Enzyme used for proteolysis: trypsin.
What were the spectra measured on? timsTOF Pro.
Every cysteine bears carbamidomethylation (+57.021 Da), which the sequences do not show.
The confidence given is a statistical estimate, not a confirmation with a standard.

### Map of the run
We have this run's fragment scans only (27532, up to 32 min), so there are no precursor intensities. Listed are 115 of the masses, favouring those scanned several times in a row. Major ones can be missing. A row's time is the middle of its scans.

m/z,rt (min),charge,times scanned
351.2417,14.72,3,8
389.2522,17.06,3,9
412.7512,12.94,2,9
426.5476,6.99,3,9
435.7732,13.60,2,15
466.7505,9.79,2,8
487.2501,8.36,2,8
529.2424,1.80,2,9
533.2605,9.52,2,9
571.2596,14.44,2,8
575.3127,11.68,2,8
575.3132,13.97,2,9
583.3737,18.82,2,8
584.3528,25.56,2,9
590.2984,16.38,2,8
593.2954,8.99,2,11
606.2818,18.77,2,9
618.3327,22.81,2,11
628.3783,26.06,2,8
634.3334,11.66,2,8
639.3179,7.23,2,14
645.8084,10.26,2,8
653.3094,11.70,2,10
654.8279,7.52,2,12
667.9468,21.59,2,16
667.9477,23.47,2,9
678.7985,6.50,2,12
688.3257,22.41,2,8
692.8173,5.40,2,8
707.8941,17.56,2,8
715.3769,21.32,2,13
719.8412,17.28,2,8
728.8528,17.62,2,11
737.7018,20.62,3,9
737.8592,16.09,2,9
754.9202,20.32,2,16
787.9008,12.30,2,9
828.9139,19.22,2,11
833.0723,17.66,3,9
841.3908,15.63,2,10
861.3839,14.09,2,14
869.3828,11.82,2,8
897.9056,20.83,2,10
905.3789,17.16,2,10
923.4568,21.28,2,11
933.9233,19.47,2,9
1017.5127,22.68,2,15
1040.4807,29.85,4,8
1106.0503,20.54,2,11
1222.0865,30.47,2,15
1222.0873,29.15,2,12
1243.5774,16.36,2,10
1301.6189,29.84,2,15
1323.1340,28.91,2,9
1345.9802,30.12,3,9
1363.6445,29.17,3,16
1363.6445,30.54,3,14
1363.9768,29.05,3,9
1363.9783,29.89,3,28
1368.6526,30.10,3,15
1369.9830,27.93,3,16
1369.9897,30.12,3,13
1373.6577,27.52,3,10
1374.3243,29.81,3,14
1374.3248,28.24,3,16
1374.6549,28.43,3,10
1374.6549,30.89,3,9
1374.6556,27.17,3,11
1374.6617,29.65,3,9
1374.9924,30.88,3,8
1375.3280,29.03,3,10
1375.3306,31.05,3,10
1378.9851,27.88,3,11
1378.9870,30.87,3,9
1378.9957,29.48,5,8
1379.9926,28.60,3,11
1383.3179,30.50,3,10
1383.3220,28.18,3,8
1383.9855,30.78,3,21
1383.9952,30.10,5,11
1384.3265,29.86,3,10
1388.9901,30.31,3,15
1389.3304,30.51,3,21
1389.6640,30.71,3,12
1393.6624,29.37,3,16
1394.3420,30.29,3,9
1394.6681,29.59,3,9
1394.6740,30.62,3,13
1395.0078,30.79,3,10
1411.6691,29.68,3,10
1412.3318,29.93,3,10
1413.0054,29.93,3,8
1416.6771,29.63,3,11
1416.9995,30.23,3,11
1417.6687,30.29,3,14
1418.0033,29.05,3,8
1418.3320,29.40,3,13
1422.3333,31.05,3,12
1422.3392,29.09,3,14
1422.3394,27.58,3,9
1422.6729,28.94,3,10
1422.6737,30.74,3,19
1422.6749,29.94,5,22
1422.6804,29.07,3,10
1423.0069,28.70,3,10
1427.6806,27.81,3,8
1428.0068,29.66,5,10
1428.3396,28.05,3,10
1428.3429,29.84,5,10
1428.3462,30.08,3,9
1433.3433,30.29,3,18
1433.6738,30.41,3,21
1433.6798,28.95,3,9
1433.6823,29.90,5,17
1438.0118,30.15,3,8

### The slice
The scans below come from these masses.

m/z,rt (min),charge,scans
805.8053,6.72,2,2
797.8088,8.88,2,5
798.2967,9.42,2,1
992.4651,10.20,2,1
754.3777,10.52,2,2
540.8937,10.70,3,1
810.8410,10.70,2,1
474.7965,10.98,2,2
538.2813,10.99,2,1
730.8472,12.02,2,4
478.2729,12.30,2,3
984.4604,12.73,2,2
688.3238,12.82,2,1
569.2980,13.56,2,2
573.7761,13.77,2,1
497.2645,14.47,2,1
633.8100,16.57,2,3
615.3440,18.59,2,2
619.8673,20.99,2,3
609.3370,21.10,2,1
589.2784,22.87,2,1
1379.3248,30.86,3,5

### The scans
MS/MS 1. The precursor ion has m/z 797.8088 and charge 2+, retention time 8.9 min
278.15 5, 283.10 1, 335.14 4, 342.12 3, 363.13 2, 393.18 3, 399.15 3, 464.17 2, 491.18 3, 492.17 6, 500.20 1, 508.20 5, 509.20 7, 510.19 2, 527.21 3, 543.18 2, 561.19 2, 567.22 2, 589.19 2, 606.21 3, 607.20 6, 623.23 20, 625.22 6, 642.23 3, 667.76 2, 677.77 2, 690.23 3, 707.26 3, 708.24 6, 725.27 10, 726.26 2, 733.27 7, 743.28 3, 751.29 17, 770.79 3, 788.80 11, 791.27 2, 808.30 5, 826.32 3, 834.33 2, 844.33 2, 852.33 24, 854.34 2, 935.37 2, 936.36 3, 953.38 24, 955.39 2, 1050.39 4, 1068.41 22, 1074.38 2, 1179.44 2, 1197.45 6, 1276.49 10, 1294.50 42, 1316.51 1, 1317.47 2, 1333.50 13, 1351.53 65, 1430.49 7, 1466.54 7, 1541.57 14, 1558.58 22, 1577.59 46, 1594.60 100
Rank 1: ENGPEDTTQDDDMK
Estimated confidence: confident
Not ruled out: none
Peak identities: 278.15 [y2], 283.10 [b3-H2O], 342.12 [internal-PED], 393.18 [y3], 399.15 [internal-GPED], 508.20 [y4], 509.20 [b5-H2O], 510.19 [b5-NH3], 527.21 [b5], 606.21 [y5-NH3], 623.23 [y5], 642.23 [b6], 667.76 [y12-NH3^2+], 725.27 [b7-H2O], 733.27 [y6-H2O], 743.28 [b7], 751.29 [y6], 788.80 [prec-H2O^2+], 826.32 [b8-H2O], 834.33 [y7-H2O], 844.33 [b8], 852.33 [y7], 935.37 [y8-H2O], 936.36 [y8-NH3], 953.38 [y8], 1050.39 [y9-H2O], 1068.41 [y9], 1179.44 [y10-H2O], 1197.45 [y10], 1276.49 [y11-H2O], 1294.50 [y11], 1317.47 [b12], 1351.53 [y12], 1430.49 [b13-H2O], 1594.60 [prec]

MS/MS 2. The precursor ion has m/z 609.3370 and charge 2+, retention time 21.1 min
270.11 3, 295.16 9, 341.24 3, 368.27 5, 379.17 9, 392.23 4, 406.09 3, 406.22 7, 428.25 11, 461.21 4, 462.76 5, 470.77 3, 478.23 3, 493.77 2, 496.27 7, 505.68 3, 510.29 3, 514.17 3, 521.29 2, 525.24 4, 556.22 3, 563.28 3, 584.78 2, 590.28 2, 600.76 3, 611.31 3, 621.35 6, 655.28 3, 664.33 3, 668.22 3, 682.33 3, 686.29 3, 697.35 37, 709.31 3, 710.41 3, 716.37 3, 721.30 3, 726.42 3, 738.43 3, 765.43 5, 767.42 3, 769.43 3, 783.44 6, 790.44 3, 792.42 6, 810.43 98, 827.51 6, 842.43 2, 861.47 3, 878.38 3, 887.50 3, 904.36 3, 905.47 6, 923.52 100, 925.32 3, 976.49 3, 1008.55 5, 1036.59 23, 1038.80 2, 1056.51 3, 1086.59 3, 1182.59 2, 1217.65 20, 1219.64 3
Rank 1: KPTTPGDILLY
Estimated confidence: fairly confident
Not ruled out: none
Peak identities: 295.16 [y2], 428.25 [b4], 496.27 [internal-PGDIL], 510.29 [b10-NH3^2+], 697.35 [b7], 790.44 [y7], 792.42 [b8-H2O], 810.43 [b8], 923.52 [b9], 1036.59 [b10]

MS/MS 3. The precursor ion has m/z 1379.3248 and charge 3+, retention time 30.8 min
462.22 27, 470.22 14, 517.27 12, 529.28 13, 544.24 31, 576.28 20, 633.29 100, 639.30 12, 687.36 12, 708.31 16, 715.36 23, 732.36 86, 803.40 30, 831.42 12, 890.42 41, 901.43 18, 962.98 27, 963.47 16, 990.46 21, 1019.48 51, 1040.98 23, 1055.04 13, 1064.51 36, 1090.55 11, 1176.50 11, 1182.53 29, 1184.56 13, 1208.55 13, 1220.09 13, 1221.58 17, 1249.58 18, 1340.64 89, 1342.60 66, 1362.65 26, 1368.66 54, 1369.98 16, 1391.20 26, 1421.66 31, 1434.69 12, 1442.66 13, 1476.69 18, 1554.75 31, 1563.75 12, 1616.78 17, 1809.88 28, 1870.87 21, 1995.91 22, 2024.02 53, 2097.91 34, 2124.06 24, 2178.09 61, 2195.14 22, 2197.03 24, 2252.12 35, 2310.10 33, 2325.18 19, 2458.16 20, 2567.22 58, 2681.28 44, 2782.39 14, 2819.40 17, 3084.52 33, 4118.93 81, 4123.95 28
Rank 1: none found

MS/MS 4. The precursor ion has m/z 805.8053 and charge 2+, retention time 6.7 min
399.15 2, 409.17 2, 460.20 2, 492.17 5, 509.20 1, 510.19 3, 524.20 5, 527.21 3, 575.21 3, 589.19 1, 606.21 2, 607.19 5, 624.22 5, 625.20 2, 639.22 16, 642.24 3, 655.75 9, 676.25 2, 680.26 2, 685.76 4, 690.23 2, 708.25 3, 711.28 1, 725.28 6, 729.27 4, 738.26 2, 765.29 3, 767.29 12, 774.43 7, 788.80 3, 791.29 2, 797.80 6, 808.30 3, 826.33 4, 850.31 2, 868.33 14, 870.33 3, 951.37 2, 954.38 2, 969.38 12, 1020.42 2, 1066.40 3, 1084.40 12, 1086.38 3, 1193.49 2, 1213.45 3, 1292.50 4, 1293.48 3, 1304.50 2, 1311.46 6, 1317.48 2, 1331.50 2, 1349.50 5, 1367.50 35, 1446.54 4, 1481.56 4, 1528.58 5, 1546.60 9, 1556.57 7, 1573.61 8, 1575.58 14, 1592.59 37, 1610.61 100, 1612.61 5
Relative to scan 1, the neutral mass is about 15.99 Da heavier. Shared peaks include scan 1's b5, b6 and b12. Shifted by that mass: that scan's y3 to 409.17, y4 to 524.20, y5 to 639.22, y6 to 767.29, y7 to 868.33.
Rank 1: ENGPEDTTQDDDM(+15.99)K
Estimated confidence: confident
Not ruled out: none
Peak identities: 399.15 [internal-GPED], 409.17 [y3], 509.20 [b5-H2O], 524.20 [y4], 527.21 [b5], 624.22 [b6-H2O], 625.20 [b6-NH3], 639.22 [y5], 642.24 [b6], 655.75 [y11^2+], 725.28 [b7-H2O], 767.29 [y6], 826.33 [b8-H2O], 850.31 [y7-H2O], 868.33 [y7], 951.37 [y8-H2O], 954.38 [b9-H2O], 969.38 [y8], 1066.40 [y9-H2O], 1084.40 [y9], 1213.45 [y10], 1292.50 [y11-H2O], 1293.48 [y11-NH3], 1317.48 [b12], 1349.50 [y12-H2O], 1367.50 [y12], 1481.56 [y13], 1610.61 [prec]

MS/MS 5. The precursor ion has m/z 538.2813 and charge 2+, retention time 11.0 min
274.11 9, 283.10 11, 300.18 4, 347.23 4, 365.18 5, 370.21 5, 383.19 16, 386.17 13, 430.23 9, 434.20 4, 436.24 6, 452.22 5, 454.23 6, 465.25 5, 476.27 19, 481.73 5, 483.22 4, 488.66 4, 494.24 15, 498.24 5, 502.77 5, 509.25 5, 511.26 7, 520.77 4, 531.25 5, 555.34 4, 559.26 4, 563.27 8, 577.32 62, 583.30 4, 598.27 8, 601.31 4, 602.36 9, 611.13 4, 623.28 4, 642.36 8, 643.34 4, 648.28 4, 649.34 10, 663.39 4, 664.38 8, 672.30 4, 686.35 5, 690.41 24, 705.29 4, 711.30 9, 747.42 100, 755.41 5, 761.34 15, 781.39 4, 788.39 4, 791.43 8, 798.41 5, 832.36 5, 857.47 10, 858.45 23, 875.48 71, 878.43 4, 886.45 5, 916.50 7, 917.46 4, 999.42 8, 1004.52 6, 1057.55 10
Rank 1: AEQGITELSK
Estimated confidence: confident
Not ruled out: none
Peak identities: 347.23 [y3], 386.17 [b4], 476.27 [y4], 502.77 [y9^2+], 577.32 [y5], 690.41 [y6], 747.42 [y7], 857.47 [y8-H2O], 858.45 [y8-NH3], 875.48 [y8], 1004.52 [y9]

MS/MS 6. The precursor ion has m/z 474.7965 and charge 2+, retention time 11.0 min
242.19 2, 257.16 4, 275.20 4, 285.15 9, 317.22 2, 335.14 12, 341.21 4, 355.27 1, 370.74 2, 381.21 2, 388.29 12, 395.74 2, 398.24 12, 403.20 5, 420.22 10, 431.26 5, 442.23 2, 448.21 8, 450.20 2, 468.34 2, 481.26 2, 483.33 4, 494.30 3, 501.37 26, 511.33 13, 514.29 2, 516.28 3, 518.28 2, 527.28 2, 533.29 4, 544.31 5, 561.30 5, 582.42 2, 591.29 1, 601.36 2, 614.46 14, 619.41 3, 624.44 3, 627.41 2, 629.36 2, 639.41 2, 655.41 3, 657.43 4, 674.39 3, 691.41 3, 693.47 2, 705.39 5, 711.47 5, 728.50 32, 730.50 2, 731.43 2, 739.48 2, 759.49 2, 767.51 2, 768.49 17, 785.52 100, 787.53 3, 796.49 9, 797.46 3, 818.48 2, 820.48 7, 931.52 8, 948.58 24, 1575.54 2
Rank 1: YGNILLKK
Estimated confidence: confident
Not ruled out: none
Peak identities: 275.20 [y2], 285.15 [internal-GNI], 335.14 [b3], 388.29 [y3], 398.24 [internal-GNIL], 448.21 [b4], 501.37 [y4], 561.30 [b5], 614.46 [y5], 711.47 [y6-NH3], 728.50 [y6], 768.49 [y7-NH3], 785.52 [y7], 948.58 [prec]

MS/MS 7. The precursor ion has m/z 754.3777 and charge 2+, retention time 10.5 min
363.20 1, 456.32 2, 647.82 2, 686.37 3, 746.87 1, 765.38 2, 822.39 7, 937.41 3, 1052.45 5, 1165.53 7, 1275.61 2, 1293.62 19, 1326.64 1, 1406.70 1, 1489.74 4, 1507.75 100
Rank 1: TLKLDDGTTAESTR
Estimated confidence: confident
Not ruled out: none
Peak identities: 363.20 [y3], 456.32 [b4], 686.37 [b6], 765.38 [y7], 822.39 [y8], 937.41 [y9], 1052.45 [y10], 1165.53 [y11], 1275.61 [y12-H2O], 1293.62 [y12], 1406.70 [y13], 1507.75 [prec]

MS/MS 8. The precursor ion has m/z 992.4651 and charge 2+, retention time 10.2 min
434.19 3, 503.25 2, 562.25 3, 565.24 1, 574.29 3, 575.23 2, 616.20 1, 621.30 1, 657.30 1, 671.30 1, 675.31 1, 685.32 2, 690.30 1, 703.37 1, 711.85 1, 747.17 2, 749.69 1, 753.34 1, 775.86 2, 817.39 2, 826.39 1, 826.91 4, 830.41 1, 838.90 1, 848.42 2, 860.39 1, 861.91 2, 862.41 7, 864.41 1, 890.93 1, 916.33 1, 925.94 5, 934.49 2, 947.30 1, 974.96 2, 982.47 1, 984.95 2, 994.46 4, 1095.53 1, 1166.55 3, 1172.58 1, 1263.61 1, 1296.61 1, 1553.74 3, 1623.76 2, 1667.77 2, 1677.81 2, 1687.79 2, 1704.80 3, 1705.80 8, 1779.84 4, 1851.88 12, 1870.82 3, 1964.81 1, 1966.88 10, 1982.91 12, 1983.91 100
Rank 1: LM(+15.99)EIAQQQHAQQQTAGAD
Estimated confidence: fairly confident
Not ruled out: none
Peak identities: 434.19 [y5], 503.25 [b4], 562.25 [y6], 574.29 [b5], 685.32 [b6-NH3], 690.30 [y7], 711.85 [b12^2+], 775.86 [b13^2+], 817.39 [b14-H2O^2+], 826.39 [b14^2+], 830.41 [b7], 861.91 [b15^2+], 862.41 [y16^2+], 925.94 [b17^2+], 1095.53 [b9], 1166.55 [b10], 1704.80 [b15-H2O], 1705.80 [b15-NH3], 1779.84 [b16], 1870.82 [y17], 1983.91 [prec]

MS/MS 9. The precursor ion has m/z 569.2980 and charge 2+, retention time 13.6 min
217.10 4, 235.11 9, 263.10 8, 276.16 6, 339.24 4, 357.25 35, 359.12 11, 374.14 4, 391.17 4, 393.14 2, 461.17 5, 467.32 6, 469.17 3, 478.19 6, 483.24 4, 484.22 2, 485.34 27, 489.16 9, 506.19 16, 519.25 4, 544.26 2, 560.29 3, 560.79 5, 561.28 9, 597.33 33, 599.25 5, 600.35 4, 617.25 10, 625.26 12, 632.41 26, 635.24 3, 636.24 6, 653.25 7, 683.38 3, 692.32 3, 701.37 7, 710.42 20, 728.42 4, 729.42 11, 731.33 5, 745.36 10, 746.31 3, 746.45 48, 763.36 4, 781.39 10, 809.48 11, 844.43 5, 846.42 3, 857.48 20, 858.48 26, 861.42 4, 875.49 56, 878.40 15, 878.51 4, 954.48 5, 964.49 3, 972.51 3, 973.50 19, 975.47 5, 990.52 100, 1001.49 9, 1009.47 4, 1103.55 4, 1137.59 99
Rank 1: FDENFKPLK
Estimated confidence: tentative
Not ruled out: FDENFKPIK - tentative
Peak identities for the leading candidate: 235.11 [a2], 263.10 [b2], 357.25 [y3], 359.12 [internal-DEN], 374.14 [b3-H2O], 478.19 [a4], 485.34 [y4], 489.16 [b4-NH3], 506.19 [b4], 519.25 [internal-ENFK], 560.29 [prec-H2O^2+], 560.79 [prec-NH3^2+], 625.26 [a5], 632.41 [y5], 635.24 [b5-H2O], 653.25 [b5], 729.42 [y6-NH3], 746.45 [y6], 857.48 [y7-H2O], 858.48 [y7-NH3], 875.49 [y7], 878.40 [b7], 972.51 [y8-H2O], 973.50 [y8-NH3], 990.52 [y8], 1137.59 [prec]

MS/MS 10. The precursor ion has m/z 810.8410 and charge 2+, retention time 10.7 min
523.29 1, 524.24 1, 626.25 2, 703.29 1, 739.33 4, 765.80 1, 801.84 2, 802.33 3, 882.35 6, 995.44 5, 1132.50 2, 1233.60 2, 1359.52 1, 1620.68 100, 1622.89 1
Rank 1: TNGDTHLGGEDFDSR
Estimated confidence: fairly confident
Not ruled out: none
Peak identities: 524.24 [y4], 626.25 [b6], 703.29 [y13^2+], 739.33 [b7], 801.84 [prec-H2O^2+], 802.33 [prec-NH3^2+], 882.35 [y8], 995.44 [y9], 1132.50 [y10], 1359.52 [b13], 1620.68 [prec]

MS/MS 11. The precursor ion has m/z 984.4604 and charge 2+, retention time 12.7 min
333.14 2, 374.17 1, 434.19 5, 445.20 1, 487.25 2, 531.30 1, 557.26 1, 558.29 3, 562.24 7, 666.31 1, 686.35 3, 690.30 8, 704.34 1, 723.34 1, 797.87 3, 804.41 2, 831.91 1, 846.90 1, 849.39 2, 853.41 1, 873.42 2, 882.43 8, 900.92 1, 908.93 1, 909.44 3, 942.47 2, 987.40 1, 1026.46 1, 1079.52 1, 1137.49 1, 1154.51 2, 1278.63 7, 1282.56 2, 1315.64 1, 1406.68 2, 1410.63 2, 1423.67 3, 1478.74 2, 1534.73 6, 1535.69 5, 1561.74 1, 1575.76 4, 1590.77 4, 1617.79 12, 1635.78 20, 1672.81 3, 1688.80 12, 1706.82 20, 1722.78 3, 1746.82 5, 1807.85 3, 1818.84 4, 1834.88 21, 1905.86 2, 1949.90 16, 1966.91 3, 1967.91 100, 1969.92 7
Against scan 8, this peptide measures about 16.01 Da lighter. The peaks in common include that scan's y5, y6 and y7. Moved by the same mass: that scan's b4 to 487.25, b5 to 558.29, b9 to 1079.52.
Rank 1: LMEIAQQQHAQQQTAGAD
Estimated confidence: confident
Not ruled out: none
Peak identities: 333.14 [y4], 374.17 [b3], 434.19 [y5], 487.25 [b4], 558.29 [b5], 562.24 [y6], 686.35 [b6], 690.30 [y7], 797.87 [y15^2+], 873.42 [b16-H2O^2+], 882.43 [b16^2+], 908.93 [b17-H2O^2+], 909.44 [b17-NH3^2+], 942.47 [b8], 1026.46 [y10], 1079.52 [b9], 1137.49 [y11-NH3], 1154.51 [y11], 1278.63 [b11], 1282.56 [y12], 1406.68 [b12], 1410.63 [y13], 1534.73 [b13], 1617.79 [b14-H2O], 1635.78 [b14], 1688.80 [b15-H2O], 1706.82 [b15], 1746.82 [b16-NH3], 1834.88 [b17], 1967.91 [prec]

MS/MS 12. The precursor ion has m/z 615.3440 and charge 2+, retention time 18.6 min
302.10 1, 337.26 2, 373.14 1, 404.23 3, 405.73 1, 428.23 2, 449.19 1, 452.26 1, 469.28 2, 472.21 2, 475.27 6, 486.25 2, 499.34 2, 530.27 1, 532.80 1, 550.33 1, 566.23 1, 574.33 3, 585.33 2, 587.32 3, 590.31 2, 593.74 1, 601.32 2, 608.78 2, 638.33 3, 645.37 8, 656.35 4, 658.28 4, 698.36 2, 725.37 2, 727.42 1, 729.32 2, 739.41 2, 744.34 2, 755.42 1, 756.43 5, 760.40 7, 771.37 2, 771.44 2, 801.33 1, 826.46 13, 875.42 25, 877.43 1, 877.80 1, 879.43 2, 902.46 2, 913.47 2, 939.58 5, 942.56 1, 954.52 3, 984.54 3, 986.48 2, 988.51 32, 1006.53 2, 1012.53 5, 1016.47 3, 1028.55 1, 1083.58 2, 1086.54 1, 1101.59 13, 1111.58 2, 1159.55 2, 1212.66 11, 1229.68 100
Rank 1: KLIDDAVAWAK
Estimated confidence: confident
Not ruled out: none
Peak identities: 337.26 [b3-H2O], 404.23 [y3], 428.23 [internal-AVAW], 475.27 [y4], 486.25 [y9-NH3^2+], 574.33 [y5], 585.33 [b5], 645.37 [y6], 656.35 [b6], 755.42 [b7], 760.40 [y7], 826.46 [b8], 875.42 [y8], 984.54 [a9], 988.51 [y9], 1012.53 [b9], 1083.58 [b10], 1101.59 [y10], 1229.68 [prec]

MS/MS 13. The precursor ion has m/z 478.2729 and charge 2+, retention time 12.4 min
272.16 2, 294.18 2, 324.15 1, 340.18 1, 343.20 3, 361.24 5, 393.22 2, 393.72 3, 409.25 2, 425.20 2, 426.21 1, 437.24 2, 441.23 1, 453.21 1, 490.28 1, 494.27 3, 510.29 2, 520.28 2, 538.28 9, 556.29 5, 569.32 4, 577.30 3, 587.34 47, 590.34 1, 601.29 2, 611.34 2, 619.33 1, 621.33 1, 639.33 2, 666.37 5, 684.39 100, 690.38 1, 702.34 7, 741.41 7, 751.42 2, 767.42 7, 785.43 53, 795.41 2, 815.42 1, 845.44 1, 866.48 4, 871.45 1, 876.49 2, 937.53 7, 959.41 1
Rank 1: AVTPPELTK
Estimated confidence: confident
Not ruled out: none
Peak identities: 272.16 [b3], 324.15 [internal-PPE], 340.18 [internal-PEL], 361.24 [y3], 393.22 [y7^2+], 425.20 [internal-TPPE], 437.24 [internal-PPEL], 441.23 [internal-PELT], 490.28 [y4], 538.28 [internal-PPELT], 569.32 [y5-H2O], 577.30 [b6-H2O], 587.34 [y5], 666.37 [y6-H2O], 684.39 [y6], 690.38 [b7-H2O], 767.42 [y7-H2O], 785.43 [y7], 866.48 [y8-H2O]

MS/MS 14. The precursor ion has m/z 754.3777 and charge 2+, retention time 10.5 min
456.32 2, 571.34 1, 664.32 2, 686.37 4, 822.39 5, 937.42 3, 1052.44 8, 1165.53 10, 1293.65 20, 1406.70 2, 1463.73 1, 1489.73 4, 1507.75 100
Same precursor as scan 7 and at about the same time. Recurring here: that scan's b4, b6, y8, y9, y10, y11 and y13.
Rank 1: TLKLDDGTTAESTR
Estimated confidence: confident
Not ruled out: none
Peak identities: 456.32 [b4], 664.32 [y6], 686.37 [b6], 822.39 [y8], 937.42 [y9], 1052.44 [y10], 1165.53 [y11], 1406.70 [y13], 1507.75 [prec]

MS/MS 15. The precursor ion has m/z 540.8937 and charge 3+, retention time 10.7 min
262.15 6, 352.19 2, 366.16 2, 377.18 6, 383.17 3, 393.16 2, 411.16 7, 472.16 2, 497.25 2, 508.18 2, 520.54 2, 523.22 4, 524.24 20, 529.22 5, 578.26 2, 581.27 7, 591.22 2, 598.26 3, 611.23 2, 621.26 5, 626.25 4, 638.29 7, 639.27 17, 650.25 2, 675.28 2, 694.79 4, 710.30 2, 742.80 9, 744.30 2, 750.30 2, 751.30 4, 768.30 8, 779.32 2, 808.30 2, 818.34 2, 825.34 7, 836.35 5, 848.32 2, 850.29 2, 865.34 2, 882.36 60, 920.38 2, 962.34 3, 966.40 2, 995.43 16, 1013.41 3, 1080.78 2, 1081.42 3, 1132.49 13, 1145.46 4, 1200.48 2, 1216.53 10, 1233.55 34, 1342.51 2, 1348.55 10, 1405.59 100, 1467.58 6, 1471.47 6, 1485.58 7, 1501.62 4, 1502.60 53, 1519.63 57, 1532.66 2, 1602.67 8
The same neutral mass as scan 10, at another charge and at about the same time. The peaks in common include that scan's b6, y4, y8, y9 and y10.
Rank 1: TNGDTHLGGEDFDSR
Estimated confidence: fairly confident
Not ruled out: none
Peak identities: 262.15 [y2], 352.19 [internal-THL], 377.18 [y3], 411.16 [internal-GDTH], 472.16 [b5-NH3], 524.24 [y4], 621.26 [y5-H2O], 626.25 [b6], 639.27 [y5], 694.79 [y13-NH3^2+], 750.30 [y6-H2O], 751.30 [y14-H2O^2+], 768.30 [y6], 779.32 [b8-NH3], 808.30 [y7-NH3], 825.34 [y7], 836.35 [b9-NH3], 865.34 [y8-NH3], 882.36 [y8], 995.43 [y9], 1132.49 [y10], 1216.53 [y11-NH3], 1233.55 [y11], 1342.51 [b13-NH3], 1348.55 [y12], 1405.59 [y13], 1501.62 [y14-H2O], 1502.60 [y14-NH3], 1519.63 [y14]

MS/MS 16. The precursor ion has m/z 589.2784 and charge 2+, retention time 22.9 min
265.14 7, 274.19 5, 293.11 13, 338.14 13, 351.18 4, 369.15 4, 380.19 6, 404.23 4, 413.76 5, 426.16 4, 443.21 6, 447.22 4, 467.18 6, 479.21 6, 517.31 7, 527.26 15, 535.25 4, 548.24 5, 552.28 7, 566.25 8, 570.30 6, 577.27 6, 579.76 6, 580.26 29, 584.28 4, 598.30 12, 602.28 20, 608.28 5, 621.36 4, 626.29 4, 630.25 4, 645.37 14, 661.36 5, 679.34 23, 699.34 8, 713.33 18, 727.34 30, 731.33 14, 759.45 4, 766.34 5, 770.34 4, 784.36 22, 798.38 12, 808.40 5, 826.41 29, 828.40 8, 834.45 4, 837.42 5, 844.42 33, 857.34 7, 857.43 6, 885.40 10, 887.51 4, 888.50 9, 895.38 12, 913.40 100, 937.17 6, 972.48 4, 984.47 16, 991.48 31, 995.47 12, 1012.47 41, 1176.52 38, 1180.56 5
Rank 1: DAFLEHAEVF
Estimated confidence: confident
Not ruled out: none
Peak identities: 338.14 [internal-EHA], 447.22 [b4], 467.18 [internal-EHAE], 527.26 [internal-FLEH], 584.28 [y5-H2O], 602.28 [y5], 713.33 [b6], 731.33 [y6], 766.34 [b7-H2O], 784.36 [b7], 826.41 [y7-H2O], 844.42 [y7], 885.40 [a8], 895.38 [b8-H2O], 913.40 [b8], 984.47 [a9], 991.48 [y8], 1012.47 [b9]

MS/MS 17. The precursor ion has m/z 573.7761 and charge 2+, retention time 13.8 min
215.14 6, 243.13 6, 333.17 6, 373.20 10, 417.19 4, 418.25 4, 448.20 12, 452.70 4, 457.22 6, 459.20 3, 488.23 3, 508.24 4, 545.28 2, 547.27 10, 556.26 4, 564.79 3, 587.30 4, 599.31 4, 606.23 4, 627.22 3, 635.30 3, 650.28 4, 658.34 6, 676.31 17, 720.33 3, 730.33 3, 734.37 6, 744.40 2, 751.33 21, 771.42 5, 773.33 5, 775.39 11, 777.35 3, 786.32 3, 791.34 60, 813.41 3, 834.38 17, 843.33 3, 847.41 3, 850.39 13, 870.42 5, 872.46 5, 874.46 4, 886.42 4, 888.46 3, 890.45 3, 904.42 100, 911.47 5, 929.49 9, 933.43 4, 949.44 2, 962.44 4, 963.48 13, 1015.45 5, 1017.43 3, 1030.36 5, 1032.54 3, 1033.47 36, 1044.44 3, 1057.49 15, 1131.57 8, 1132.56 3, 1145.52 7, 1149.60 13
Rank 1: IEIDEVDGEK
Estimated confidence: confident
Not ruled out: none
Peak identities: 215.14 [a2], 243.13 [b2], 333.17 [y3], 448.20 [y4], 457.22 [internal-IDEV], 547.27 [y5], 676.31 [y6], 773.33 [y7-H2O], 791.34 [y7], 886.42 [y8-H2O], 904.42 [y8], 1015.45 [y9-H2O], 1033.47 [y9]

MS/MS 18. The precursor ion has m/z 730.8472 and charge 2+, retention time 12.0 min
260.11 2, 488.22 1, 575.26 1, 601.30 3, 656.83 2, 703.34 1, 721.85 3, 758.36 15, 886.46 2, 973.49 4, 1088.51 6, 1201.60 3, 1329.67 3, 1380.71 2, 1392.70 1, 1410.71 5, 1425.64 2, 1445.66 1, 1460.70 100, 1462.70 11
Rank 1: MQIDSKPEELDR
Estimated confidence: fairly confident
Not ruled out: none
Peak identities: 260.11 [b2], 488.22 [b4], 575.26 [b5], 601.30 [y10^2+], 656.83 [y11-NH3^2+], 703.34 [b6], 721.85 [prec-H2O^2+], 758.36 [y6], 886.46 [y7], 973.49 [y8], 1088.51 [y9], 1201.60 [y10], 1329.67 [y11], 1460.70 [prec]

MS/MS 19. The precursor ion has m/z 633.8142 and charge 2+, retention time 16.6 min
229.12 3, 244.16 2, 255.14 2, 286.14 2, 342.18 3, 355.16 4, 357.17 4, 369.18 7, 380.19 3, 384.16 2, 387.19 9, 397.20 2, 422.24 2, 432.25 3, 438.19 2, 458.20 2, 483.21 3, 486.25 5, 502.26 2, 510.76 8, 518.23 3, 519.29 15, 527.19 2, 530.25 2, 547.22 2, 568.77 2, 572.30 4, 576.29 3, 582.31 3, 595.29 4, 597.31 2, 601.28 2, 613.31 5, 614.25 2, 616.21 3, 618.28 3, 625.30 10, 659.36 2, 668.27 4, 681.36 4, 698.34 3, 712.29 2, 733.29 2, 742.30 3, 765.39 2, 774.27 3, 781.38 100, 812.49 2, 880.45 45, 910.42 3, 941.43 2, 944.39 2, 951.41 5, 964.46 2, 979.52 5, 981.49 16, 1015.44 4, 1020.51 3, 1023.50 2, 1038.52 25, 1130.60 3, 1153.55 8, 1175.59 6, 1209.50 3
Rank 1: IDGTVFDSSVAR
Estimated confidence: confident
Not ruled out: none
Peak identities: 286.14 [b3], 369.18 [b4-H2O], 387.19 [b4], 432.25 [y4], 486.25 [b5], 502.26 [y5-NH3], 510.76 [y10-H2O^2+], 519.29 [y5], 625.30 [prec-NH3^2+], 781.38 [y7], 880.45 [y8], 964.46 [y9-NH3], 981.49 [y9], 1020.51 [y10-H2O], 1038.52 [y10], 1153.55 [y11]

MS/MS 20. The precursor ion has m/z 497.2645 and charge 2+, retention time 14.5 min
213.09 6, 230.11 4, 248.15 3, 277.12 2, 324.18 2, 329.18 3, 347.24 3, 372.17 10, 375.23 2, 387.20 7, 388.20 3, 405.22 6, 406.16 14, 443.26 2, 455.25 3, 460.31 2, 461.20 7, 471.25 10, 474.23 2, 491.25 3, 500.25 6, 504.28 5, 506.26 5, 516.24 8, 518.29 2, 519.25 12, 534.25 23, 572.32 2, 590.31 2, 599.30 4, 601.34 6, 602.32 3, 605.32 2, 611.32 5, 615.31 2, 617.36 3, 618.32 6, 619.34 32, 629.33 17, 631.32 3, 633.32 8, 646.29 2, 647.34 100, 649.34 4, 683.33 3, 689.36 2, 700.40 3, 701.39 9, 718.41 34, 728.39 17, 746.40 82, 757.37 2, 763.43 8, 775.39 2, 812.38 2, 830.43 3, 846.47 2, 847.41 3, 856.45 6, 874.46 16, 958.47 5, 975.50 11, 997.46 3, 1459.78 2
Rank 1: KFEELVQT
Estimated confidence: fairly confident
Not ruled out: none
Peak identities: 230.11 [y2-H2O], 277.12 [internal-FE], 324.18 [b5^2+], 329.18 [y3-H2O], 372.17 [internal-EEL], 387.20 [b3-H2O], 405.22 [b3], 406.16 [internal-FEE], 506.26 [a4], 516.24 [b4-H2O], 534.25 [b4], 619.34 [a5], 629.33 [b5-H2O], 647.34 [b5], 718.41 [a6], 728.39 [b6-H2O], 746.40 [b6], 846.47 [a7], 847.41 [y7-H2O], 856.45 [b7-H2O], 874.46 [b7]

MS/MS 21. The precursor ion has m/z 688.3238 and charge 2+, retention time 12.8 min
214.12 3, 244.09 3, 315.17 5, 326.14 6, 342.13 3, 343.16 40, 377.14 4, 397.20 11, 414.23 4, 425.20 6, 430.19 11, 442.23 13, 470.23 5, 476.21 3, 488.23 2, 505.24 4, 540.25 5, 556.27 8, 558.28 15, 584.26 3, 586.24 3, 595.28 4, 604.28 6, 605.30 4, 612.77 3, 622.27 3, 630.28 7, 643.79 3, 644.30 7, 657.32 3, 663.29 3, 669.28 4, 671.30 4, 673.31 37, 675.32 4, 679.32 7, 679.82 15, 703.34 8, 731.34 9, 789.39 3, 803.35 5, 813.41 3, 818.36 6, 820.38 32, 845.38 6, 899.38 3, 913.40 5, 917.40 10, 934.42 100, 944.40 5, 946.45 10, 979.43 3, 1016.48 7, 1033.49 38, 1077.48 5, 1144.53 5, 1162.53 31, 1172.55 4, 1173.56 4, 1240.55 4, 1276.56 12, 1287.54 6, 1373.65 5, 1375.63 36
Rank 1: VNEVNFDKPENA
Estimated confidence: confident
Not ruled out: none
Peak identities: 214.12 [b2], 244.09 [internal-NE], 315.17 [a3], 343.16 [b3], 377.14 [internal-NFD], 414.23 [a4], 425.20 [b4-NH3], 430.19 [y4], 442.23 [b4], 476.21 [internal-VNFD], 505.24 [internal-NFDK], 556.27 [b5], 558.28 [y5], 630.28 [y11-NH3^2+], 673.31 [y6], 679.32 [prec-H2O^2+], 679.82 [prec-NH3^2+], 703.34 [b6], 803.35 [y7-NH3], 818.36 [b7], 820.38 [y7], 917.40 [y8-NH3], 934.42 [y8], 946.45 [b8], 1033.49 [y9], 1144.53 [y10-H2O], 1162.53 [y10], 1172.55 [b10], 1173.56 [b10 M+1], 1276.56 [y11], 1375.63 [prec]

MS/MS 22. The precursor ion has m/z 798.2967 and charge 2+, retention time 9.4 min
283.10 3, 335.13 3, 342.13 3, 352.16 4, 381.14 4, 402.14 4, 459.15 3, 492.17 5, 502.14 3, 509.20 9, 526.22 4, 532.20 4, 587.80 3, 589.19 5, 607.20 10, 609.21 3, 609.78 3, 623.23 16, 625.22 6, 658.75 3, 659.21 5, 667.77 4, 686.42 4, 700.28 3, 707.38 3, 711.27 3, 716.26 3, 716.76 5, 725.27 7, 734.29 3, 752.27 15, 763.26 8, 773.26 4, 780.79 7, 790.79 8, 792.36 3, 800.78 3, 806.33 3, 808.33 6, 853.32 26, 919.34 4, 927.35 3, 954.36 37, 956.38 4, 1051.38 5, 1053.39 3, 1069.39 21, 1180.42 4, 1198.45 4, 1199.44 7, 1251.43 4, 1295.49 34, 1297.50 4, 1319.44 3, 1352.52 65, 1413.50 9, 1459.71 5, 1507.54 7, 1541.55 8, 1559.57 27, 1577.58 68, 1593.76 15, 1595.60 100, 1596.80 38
Against scan 1, this peptide measures about 0.98 Da heavier. The peaks in common include that scan's y5. Moved by the same mass: that scan's y6 to 752.27, y7 to 853.32, y8 to 954.36, y9 to 1069.39, y10 to 1198.45.
Rank 1: ENGPEDTTQ(+0.98)DDDMK
Estimated confidence: confident
Not ruled out: none
Peak identities: 283.10 [b3-H2O], 342.13 [internal-PED], 381.14 [b4-NH3], 509.20 [b5-H2O], 623.23 [y5], 625.22 [b6-NH3], 725.27 [b7-H2O], 752.27 [y6], 853.32 [y7], 954.36 [y8], 1051.38 [y9-H2O], 1069.39 [y9], 1180.42 [y10-H2O], 1198.45 [y10], 1295.49 [y11], 1352.52 [y12], 1595.60 [prec]

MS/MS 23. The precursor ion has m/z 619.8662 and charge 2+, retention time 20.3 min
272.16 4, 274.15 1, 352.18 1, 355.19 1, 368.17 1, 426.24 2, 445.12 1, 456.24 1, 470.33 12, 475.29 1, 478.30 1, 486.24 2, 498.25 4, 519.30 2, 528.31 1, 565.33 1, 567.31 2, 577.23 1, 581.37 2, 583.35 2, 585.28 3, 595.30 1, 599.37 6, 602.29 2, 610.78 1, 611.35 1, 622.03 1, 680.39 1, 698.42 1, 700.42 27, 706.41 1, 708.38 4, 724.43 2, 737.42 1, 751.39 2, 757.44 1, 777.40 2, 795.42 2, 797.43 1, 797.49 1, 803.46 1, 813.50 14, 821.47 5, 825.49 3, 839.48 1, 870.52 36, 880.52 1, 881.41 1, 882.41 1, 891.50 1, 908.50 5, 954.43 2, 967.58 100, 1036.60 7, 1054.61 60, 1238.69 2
Rank 1: AISPGLTEPLLK
Estimated confidence: confident
Not ruled out: none
Peak identities: 272.16 [b3], 355.19 [internal-ISPG], 470.33 [y4], 475.29 [y9-H2O^2+], 498.25 [internal-PGLTE], 519.30 [y10-NH3^2+], 581.37 [y5-H2O], 595.30 [internal-PGLTEP], 599.37 [y5], 611.35 [prec-NH3^2+], 700.42 [y6], 751.39 [b8-H2O], 813.50 [y7], 870.52 [y8], 967.58 [y9], 1036.60 [y10-H2O], 1054.61 [y10]

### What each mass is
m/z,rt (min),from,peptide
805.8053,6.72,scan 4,ENGPEDTTQDDDM(+15.99)K
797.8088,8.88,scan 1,ENGPEDTTQDDDMK
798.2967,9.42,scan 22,ENGPEDTTQ(+0.98)DDDMK
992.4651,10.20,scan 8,LM(+15.99)EIAQQQHAQQQTAGAD
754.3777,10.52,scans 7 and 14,TLKLDDGTTAESTR
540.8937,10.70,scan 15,TNGDTHLGGEDFDSR
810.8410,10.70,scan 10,TNGDTHLGGEDFDSR
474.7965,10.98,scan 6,YGNILLKK
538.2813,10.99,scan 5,AEQGITELSK
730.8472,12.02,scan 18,MQIDSKPEELDR
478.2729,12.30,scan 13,AVTPPELTK
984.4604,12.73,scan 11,LMEIAQQQHAQQQTAGAD
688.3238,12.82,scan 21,VNEVNFDKPENA
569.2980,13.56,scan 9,FDENFKPLK (I or L uncertain)
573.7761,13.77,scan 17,IEIDEVDGEK
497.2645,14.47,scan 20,KFEELVQT
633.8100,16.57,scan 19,IDGTVFDSSVAR
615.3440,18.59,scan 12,KLIDDAVAWAK
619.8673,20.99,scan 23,AISPGLTEPLLK
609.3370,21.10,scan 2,KPTTPGDILLY
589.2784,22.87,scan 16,DAFLEHAEVF
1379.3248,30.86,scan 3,unknown